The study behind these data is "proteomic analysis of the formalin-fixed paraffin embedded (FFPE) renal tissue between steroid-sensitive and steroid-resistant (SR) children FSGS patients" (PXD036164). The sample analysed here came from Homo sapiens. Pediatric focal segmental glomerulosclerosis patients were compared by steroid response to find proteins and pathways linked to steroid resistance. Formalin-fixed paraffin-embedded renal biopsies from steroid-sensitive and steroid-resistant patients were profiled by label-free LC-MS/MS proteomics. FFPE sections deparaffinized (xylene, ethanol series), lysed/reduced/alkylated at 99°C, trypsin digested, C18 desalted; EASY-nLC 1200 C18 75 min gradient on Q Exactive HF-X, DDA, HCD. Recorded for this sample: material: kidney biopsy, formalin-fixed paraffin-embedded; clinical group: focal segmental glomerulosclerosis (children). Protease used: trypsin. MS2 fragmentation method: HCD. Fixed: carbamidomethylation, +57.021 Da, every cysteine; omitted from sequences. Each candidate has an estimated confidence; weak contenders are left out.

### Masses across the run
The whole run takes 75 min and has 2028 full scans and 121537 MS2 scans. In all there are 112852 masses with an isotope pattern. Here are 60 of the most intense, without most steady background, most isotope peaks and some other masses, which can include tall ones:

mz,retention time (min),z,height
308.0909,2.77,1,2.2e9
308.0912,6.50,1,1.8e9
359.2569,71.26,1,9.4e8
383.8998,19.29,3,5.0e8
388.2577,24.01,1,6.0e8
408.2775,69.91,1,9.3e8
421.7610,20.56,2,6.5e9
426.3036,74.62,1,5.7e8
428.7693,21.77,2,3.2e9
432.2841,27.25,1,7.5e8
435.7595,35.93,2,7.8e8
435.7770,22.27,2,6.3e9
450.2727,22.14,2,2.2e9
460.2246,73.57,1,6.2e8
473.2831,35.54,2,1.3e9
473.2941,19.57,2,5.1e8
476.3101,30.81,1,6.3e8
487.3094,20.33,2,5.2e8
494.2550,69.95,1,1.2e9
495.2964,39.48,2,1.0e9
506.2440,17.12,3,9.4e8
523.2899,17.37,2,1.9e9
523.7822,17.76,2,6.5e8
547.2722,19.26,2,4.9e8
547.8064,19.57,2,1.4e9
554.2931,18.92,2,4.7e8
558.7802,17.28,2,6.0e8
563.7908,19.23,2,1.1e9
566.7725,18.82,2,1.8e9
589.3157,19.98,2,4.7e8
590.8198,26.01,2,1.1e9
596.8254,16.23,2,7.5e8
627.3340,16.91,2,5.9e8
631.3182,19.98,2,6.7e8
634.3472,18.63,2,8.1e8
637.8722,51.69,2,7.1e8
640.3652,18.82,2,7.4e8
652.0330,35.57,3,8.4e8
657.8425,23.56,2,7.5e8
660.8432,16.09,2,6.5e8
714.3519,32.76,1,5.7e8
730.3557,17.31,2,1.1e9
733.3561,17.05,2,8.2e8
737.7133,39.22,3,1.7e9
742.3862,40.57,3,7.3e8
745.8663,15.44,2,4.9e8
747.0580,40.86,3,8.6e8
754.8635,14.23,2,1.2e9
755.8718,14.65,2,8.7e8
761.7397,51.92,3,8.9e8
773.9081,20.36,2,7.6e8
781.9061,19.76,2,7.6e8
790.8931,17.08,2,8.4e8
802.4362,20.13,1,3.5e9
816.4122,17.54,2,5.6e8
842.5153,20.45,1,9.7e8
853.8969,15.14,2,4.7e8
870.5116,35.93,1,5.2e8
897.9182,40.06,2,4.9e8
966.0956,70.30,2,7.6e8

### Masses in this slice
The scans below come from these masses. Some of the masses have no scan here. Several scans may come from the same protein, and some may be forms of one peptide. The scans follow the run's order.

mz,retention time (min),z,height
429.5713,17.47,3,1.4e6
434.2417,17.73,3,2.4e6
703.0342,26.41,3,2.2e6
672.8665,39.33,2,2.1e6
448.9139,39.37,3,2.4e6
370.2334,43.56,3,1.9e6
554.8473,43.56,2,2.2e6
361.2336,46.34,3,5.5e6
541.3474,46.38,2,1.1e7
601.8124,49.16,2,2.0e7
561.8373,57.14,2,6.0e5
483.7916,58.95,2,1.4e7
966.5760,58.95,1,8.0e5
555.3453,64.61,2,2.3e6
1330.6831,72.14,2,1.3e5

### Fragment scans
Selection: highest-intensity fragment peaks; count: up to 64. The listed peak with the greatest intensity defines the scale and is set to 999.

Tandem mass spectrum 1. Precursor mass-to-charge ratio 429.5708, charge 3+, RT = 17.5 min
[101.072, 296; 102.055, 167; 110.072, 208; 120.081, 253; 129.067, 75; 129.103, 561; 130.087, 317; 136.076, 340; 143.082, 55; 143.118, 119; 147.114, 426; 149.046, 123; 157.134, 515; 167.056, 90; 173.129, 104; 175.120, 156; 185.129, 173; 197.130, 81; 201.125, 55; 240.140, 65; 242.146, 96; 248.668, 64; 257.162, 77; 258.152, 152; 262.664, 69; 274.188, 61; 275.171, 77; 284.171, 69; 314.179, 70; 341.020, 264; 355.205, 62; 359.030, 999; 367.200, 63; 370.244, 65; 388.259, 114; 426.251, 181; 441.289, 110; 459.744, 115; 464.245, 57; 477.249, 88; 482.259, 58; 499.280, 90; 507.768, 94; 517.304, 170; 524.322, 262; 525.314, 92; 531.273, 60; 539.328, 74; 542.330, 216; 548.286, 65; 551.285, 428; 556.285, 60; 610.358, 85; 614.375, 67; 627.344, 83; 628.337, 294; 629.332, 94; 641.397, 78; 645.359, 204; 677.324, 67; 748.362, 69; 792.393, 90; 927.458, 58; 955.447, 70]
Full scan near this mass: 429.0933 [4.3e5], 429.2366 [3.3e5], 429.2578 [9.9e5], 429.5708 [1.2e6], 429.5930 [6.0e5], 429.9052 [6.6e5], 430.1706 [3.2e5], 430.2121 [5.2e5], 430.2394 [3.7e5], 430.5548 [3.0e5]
Peptide matches: {"KSNFAEALAAHK": 0.99}
Fragment ions:
102.055  imm E
110.072  imm H
120.081  imm F
129.103  y1-H2O
130.087  y1-NH3
147.114  y1
284.171  y2
355.205  y3
426.251  y4
477.249  b4
539.328  y5
548.286  b5
610.358  y6
677.324  b6
748.362  b7

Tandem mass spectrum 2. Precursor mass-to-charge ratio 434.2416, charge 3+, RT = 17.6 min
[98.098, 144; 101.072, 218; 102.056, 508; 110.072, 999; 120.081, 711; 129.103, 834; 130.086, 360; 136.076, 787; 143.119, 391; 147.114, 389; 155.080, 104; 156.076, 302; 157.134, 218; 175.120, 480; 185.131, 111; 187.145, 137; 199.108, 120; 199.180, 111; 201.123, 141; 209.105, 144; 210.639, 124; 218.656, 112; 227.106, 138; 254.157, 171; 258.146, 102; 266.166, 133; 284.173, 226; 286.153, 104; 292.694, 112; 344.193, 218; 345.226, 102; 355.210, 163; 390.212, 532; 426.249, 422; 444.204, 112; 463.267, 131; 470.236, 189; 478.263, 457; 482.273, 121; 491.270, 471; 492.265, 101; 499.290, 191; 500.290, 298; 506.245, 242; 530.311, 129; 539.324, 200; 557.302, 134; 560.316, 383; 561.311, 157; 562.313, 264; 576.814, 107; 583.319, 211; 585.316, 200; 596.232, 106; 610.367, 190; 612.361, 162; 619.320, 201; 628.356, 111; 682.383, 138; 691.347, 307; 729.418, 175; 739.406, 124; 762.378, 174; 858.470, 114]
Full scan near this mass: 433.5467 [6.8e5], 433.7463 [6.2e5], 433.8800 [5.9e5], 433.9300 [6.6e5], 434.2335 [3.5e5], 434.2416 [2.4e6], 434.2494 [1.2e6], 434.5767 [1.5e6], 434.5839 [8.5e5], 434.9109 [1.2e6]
Against scan 1, this peptide measures about 14.01 Da heavier. The peaks in common include scan 1's y1, y2, y3, y4, y5 and y6. Shifted by that mass: that scan's b4 to 491.270, b6 to 691.347, b7 to 762.378.
Peptide matches: {"K[Methyl]SNFAEALAAHK": 0.90}
Fragment ions:
102.056  imm E
110.072  imm H
120.081  imm F
129.103  y1-H2O
130.086  y1-NH3
147.114  y1
284.173  y2
344.193  b3
355.210  y3
426.249  y4
463.267  a4
491.270  b4
539.324  y5
610.367  y6
691.347  b6
739.406  y7
762.378  b7

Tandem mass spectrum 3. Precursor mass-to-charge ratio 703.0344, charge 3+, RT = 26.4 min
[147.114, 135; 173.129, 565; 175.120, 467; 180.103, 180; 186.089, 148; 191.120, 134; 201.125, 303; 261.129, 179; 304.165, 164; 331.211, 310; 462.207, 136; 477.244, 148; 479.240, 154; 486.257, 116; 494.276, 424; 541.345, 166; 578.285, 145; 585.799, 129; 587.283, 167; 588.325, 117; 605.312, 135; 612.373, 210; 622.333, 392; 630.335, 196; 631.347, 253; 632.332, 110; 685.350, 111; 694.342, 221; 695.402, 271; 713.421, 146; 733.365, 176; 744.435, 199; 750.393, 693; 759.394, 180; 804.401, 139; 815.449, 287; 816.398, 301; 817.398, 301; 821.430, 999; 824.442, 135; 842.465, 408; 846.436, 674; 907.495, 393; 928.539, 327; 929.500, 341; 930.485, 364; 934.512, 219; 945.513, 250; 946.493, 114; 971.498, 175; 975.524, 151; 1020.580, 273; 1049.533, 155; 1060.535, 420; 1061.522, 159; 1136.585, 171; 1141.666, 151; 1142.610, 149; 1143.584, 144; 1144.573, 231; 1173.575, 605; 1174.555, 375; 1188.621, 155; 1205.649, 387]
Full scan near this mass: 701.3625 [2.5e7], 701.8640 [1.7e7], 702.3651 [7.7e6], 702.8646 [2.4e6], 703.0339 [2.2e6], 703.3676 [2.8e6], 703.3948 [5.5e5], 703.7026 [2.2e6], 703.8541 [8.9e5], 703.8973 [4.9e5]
Peptide matches: {"LAK[Methyl]VDATEESDLAQQYGVR": 0.70, "LAKVD[Methyl]ATEESDLAQQYGVR": 0.15, "anything else": 0.15}
These differ only in where the modification sits.
Fragment ions under the best match:
175.120  y1
331.211  y3
477.244  y4-NH3
486.257  b9++
494.276  y4
578.285  b11-H2O++
587.283  b11++
605.312  y5-NH3
612.373  b6
622.333  y5
695.402  b7-H2O
713.421  b7
733.365  y6-NH3
750.393  y6
804.401  y7-NH3
821.430  y7
842.465  b8
934.512  y8
971.498  b9
1049.533  y9
1136.585  y10
1173.575  b11

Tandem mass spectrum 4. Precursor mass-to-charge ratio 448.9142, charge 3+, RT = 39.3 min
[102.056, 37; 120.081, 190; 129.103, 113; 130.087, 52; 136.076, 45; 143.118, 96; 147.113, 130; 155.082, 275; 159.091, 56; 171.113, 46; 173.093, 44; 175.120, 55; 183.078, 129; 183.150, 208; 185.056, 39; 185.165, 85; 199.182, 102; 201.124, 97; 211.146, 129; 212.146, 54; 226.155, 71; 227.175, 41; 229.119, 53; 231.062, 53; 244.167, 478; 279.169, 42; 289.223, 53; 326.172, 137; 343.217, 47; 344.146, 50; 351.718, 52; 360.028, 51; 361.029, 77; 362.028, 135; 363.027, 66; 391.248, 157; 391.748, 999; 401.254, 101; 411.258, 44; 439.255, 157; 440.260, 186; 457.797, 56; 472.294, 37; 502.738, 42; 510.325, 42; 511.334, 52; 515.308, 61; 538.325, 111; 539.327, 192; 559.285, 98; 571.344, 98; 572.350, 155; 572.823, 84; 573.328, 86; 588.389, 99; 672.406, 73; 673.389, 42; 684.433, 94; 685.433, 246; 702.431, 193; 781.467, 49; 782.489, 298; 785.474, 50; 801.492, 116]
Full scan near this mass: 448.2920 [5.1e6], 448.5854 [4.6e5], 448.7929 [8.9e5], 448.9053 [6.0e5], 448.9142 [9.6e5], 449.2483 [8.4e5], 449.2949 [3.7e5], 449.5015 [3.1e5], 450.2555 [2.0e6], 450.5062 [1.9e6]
Peptide matches: {"EADDIVNWLK[Methyl]K": 0.90}
Fragment ions:
102.056  a1
129.103  y1-H2O
130.087  y1-NH3
147.113  y1
159.091  imm W
173.093  a2
183.078  b2-H2O
289.223  y2
351.718  y5++
401.254  y6++
457.797  y7++
515.308  y8++
572.823  y9++
573.328  y9++ iso1
588.389  y4
702.431  y5
801.492  y6

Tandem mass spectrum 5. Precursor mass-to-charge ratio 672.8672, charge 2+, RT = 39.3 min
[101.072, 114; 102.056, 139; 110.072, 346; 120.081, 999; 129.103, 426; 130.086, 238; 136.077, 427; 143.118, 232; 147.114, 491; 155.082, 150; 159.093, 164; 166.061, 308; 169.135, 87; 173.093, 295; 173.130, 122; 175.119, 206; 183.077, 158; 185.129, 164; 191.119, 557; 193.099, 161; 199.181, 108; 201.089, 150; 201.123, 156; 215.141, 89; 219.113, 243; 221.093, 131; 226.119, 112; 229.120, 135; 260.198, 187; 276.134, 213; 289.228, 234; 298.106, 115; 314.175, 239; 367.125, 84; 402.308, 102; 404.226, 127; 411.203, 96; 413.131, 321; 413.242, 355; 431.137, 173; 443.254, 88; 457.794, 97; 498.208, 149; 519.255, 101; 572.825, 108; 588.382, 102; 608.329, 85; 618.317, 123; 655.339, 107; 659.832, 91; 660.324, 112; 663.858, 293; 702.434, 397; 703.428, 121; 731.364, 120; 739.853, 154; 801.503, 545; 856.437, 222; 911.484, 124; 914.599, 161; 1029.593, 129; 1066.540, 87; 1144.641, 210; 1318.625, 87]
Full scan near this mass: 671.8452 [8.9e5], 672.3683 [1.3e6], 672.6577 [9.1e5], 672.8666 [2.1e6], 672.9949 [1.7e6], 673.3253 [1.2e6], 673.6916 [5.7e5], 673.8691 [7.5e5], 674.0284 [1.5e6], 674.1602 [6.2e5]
The same neutral mass as scan 4, at another charge and at about the same time. The peaks in common include that scan's y1, y2, y4, y5, y6, y7++ and y9++.
Peptide matches: {"EADDIVNWLK[Methyl]K": 0.90}
Fragment ions:
102.056  a1
129.103  y1-H2O
130.086  y1-NH3
147.114  y1
159.093  imm W
173.093  a2
183.077  b2-H2O
201.089  b2
289.228  y2
298.106  b3-H2O
402.308  y3
413.131  b4-H2O
431.137  b4
457.794  y7++
572.825  y9++
588.382  y4
608.329  y10++
663.858  prec-H2O++
702.434  y5
801.503  y6
914.599  y7
1029.593  y8
1144.641  y9

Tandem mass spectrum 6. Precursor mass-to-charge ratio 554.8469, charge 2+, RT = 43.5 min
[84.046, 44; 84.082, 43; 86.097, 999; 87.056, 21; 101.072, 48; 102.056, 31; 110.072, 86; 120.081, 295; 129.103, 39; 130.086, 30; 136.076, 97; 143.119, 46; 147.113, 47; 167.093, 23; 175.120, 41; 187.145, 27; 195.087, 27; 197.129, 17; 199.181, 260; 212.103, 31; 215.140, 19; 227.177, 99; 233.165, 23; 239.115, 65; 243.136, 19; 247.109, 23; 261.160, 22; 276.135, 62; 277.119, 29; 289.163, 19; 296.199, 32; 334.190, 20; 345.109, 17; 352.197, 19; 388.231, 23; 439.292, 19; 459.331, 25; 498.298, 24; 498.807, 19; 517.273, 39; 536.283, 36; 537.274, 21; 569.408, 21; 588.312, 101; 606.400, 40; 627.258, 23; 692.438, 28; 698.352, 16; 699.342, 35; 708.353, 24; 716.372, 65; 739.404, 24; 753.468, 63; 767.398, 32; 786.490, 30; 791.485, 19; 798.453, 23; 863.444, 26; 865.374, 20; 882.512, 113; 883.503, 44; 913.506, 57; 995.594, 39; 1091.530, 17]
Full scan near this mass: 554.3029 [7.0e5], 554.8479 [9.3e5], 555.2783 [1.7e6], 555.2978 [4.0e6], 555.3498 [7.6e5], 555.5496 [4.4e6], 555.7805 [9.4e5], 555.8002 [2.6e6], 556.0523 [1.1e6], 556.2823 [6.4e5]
Peptide matches: {"ILEFFGLK[Methyl]K": 0.85, "anything else": 0.15}
Fragment ions:
84.046  imm E-H2O
84.082  imm K-NH3
86.097  imm L/I
102.056  imm E
120.081  imm F
129.103  y1-H2O
130.086  y1-NH3
147.113  y1
199.181  a2
215.140  internal LE-CO
227.177  b2
243.136  internal LE
277.119  internal EF
459.331  y4
498.298  y8++
537.274  internal LEFF
606.400  y5
753.468  y6
882.512  y7
995.594  y8

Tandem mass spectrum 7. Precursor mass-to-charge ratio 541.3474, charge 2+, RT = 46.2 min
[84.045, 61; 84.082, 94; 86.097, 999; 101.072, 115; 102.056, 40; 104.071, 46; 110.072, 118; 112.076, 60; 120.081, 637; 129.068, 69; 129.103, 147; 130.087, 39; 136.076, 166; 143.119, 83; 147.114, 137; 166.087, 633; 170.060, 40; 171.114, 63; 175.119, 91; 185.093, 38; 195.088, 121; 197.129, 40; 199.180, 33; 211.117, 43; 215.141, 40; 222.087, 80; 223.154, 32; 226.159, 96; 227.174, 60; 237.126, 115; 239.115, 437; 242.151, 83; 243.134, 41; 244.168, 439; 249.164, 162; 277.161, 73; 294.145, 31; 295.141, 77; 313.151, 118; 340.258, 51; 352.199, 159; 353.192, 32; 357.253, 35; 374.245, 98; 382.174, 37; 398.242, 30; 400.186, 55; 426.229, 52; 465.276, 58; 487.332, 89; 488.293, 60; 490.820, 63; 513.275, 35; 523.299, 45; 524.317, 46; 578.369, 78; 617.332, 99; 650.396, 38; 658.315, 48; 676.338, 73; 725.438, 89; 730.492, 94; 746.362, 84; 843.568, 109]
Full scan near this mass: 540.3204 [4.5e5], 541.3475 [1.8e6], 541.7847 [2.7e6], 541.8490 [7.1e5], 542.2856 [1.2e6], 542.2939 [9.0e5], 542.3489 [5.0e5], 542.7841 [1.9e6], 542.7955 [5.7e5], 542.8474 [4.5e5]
Peptide matches: {"THILLFLPK": 0.99}
Fragment ions:
84.082  imm K-NH3
86.097  imm L/I
110.072  imm H
120.081  imm F
129.103  y1-H2O
130.087  y1-NH3
147.114  y1
211.117  a2
239.115  b2
244.168  y2
340.258  internal ILL
352.199  b3
357.253  y3
374.245  internal LLF
465.276  b4
487.332  internal ILLF
490.820  y8++
578.369  b5
725.438  b6
730.492  y6
843.568  y7

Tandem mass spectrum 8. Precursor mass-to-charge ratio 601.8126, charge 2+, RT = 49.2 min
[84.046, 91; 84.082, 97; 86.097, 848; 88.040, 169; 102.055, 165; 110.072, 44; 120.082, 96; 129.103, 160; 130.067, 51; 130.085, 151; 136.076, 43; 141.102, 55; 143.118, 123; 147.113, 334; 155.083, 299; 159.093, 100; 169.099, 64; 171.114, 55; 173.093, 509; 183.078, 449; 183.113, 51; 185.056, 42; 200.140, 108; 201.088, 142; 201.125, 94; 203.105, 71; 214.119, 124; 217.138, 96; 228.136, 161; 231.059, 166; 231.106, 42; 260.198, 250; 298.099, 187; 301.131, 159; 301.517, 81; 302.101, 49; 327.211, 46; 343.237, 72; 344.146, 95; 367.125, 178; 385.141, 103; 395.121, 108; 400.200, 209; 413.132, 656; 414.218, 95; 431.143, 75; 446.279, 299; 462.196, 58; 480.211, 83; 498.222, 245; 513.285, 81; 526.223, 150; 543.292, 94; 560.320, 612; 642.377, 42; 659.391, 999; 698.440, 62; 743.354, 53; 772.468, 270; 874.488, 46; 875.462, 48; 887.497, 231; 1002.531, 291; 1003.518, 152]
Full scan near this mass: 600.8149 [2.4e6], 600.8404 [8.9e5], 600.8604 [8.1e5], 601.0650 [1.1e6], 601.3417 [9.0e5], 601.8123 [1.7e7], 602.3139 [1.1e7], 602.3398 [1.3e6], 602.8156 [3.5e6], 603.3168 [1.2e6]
Compared with scan 5, the neutral mass is about 142.11 Da lighter. Recurring here: that scan's b2, b4 and y1. Shifted by that mass: that scan's y3 to 260.198 (y2 here), y4 to 446.279 (y3 here), y5 to 560.320 (y4 here), y6 to 659.391 (y5 here), y8 to 887.497 (y7 here).
Peptide matches: {"EADDIVNWLK": 0.99}
Fragment ions:
84.046  imm E-H2O
84.082  imm K-NH3
86.097  imm L/I
88.040  imm D
102.055  a1
129.103  y1-H2O
130.085  y1-NH3
147.113  y1
159.093  imm W
173.093  a2
183.078  b2-H2O
201.088  b2
214.119  internal VN
260.198  y2
301.131  internal NW
302.101  internal ADD
344.146  internal DDI
400.200  internal VNW
413.132  b4-H2O
414.218  internal NWL
431.143  b4
446.279  y3
513.285  internal IVNW
526.223  b5-H2O
543.292  y4-NH3
560.320  y4
659.391  y5
772.468  y6
887.497  y7
1002.531  y8

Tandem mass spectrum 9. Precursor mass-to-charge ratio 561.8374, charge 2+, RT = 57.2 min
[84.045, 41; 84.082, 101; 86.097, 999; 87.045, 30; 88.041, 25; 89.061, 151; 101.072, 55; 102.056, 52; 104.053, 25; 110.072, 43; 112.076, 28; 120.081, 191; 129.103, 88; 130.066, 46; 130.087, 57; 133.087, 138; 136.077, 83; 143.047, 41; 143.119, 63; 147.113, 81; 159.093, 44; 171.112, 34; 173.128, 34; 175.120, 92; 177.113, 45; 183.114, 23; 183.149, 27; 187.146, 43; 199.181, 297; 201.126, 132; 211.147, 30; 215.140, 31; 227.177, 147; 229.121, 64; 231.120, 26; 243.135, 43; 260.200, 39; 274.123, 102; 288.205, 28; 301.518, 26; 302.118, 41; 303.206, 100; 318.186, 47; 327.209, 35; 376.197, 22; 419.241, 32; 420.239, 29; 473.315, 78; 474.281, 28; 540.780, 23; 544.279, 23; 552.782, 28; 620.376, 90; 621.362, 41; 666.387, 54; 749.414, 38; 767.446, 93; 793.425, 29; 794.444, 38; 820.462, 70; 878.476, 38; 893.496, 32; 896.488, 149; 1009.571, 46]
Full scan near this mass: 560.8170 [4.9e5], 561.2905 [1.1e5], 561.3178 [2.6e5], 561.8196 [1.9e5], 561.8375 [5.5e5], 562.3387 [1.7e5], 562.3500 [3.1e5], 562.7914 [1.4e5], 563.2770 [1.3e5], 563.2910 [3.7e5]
Compared with scan 6, this peptide measures about 13.98 Da heavier. Shared peaks include scan 6's b2 and y1. Moved by the same mass: that scan's y4 to 473.315, y5 to 620.376, y6 to 767.446, y7 to 896.488, y8 to 1009.571.
Peptide matches: {"ILEFFGLK[Formyl]K": 0.90}
Fragment ions:
84.045  imm E-H2O
84.082  imm K-NH3
86.097  imm L/I
102.056  imm E
120.081  imm F
129.103  y1-H2O
130.087  y1-NH3
143.119  internal GL-CO
147.113  y1
171.112  internal GL
199.181  a2
215.140  internal LE-CO
227.177  b2
243.135  internal LE
303.206  y2
473.315  y4
620.376  y5
767.446  y6
820.462  b7
878.476  y7-H2O
896.488  y7
1009.571  y8

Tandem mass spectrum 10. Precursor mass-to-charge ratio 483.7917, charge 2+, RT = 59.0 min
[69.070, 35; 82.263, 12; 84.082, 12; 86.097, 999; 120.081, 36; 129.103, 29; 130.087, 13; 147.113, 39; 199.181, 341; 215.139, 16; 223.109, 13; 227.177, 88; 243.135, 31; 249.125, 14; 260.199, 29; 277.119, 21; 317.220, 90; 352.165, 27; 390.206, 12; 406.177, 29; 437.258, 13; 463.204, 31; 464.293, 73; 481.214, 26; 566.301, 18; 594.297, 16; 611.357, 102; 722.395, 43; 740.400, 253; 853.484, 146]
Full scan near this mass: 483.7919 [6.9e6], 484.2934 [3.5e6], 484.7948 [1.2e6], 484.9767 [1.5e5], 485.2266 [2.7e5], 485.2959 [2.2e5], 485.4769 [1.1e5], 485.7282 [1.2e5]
Relative to scan 6, this peptide measures about 142.11 Da lighter. Recurring here: that scan's b2 and y1. Shifted by that mass: scan 6's y4 to 317.220 (y3 here), y5 to 464.293 (y4 here), y6 to 611.357 (y5 here), y7 to 740.400 (y6 here), y8 to 853.484 (y7 here).
Peptide matches: {"ILEFFGLK": 0.99}
Fragment ions:
84.082  imm K-NH3
86.097  imm L/I
120.081  imm F
129.103  y1-H2O
130.087  y1-NH3
147.113  y1
199.181  a2
215.139  internal LE-CO
227.177  b2
243.135  internal LE
249.125  internal EF-CO
260.199  y2
277.119  internal EF
317.220  y3
352.165  internal FFG
390.206  internal LEF
464.293  y4
611.357  y5
722.395  y6-H2O
740.400  y6
853.484  y7

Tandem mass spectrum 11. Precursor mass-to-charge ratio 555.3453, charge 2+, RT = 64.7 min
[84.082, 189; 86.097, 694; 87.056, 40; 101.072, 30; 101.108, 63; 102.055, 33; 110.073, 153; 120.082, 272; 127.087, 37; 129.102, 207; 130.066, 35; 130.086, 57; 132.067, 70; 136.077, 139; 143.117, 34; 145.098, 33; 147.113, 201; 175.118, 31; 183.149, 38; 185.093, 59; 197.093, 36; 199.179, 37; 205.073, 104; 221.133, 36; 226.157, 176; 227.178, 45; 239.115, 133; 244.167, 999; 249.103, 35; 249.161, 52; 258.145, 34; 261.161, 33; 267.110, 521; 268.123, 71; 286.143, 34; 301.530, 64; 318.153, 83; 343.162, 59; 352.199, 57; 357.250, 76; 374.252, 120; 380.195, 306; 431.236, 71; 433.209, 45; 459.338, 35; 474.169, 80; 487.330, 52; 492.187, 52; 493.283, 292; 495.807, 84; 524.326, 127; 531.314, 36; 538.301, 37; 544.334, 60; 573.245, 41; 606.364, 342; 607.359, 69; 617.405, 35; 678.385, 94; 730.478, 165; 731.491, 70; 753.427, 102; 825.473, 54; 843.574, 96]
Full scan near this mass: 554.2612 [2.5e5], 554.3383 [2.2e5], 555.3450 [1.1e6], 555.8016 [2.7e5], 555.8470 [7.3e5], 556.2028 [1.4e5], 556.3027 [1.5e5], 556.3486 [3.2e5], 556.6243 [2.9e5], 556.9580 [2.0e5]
Compared with scan 7, this peptide measures about 28.00 Da heavier. Shared peaks include that scan's y1, y2, y3 and y7. Shifted by that mass: that scan's b2 to 267.110, b3 to 380.195, b4 to 493.283, b5 to 606.364, b6 to 753.427.
Peptide matches: {"[Formyl]-THILLFLPK": 0.90}
Fragment ions:
84.082  imm K-NH3
86.097  imm L/I
101.108  imm K
102.055  a1
110.073  imm H
120.082  imm F
129.102  y1-H2O
130.086  y1-NH3
147.113  y1
199.179  internal IL-CO
226.157  y2-H2O
227.178  internal IL
239.115  a2
244.167  y2
261.161  internal LF
267.110  b2
352.199  a3
357.250  y3
380.195  b3
487.330  internal ILLF
493.283  b4
606.364  b5
617.405  y5
753.427  b6
843.574  y7

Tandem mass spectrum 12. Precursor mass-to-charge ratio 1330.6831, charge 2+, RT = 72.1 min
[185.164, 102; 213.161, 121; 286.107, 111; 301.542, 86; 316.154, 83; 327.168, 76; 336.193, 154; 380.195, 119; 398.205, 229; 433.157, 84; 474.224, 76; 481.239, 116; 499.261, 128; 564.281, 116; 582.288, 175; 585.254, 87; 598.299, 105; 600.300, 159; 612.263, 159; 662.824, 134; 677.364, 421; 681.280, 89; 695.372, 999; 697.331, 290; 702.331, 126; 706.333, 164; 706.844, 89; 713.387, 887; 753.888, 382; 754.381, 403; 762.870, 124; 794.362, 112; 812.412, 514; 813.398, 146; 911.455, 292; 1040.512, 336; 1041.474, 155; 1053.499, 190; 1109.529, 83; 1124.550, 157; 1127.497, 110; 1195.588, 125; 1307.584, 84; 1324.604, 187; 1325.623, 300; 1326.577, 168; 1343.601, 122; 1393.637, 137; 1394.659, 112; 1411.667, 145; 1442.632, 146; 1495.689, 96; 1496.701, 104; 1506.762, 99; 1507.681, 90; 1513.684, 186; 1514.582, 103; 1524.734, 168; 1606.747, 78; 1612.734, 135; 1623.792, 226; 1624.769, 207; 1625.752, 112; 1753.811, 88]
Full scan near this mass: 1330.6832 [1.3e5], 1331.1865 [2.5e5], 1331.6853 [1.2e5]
Peptide matches: {"TGPAATTLPDGAAAESLVESSEVAVIGF": 0.90}
Fragment ions:
327.168  b4
336.193  y3
380.195  b5-H2O
398.205  b5
433.157  internal ESSE
481.239  b6-H2O
582.288  b7-H2O
600.300  b7
695.372  b8-H2O
713.387  b8
1124.550  b13
1195.588  b14
1393.637  b16-H2O
1411.667  b16
1506.762  b17-H2O
1524.734  b17
1623.792  b18

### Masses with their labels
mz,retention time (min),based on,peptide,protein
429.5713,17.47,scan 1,KSNFAEALAAHK,P4HB
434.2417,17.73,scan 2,K[Methyl]SNFAEALAAHK,P4HB
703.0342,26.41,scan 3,LAK[Methyl]VDATEESDLAQQYGVR (site uncertain),P4HB
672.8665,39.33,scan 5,EADDIVNWLK[Methyl]K,P4HB
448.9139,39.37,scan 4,EADDIVNWLK[Methyl]K,P4HB
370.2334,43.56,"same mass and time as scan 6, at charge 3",ILEFFGLK[Methyl]K,P4HB
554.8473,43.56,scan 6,ILEFFGLK[Methyl]K,P4HB
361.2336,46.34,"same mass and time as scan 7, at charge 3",THILLFLPK,P4HB
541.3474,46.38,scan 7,THILLFLPK,P4HB
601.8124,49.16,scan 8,EADDIVNWLK,P4HB
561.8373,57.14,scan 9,ILEFFGLK[Formyl]K,P4HB
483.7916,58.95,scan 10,ILEFFGLK,P4HB
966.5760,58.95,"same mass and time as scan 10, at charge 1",ILEFFGLK,P4HB
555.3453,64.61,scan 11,[Formyl]-THILLFLPK,P4HB
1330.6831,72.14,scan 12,TGPAATTLPDGAAAESLVESSEVAVIGF,P4HB

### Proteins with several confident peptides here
- Scans 1, 2, 3, 4, 5, 6, 7, 8, 9, 10, 11 and 12: 8 peptides of Protein disulfide-isomerase (P4HB, P07237). These scans cover residues 31-42, 79-97, 121-131, 133-160, 255-263 and 301-309 of its 508 residues.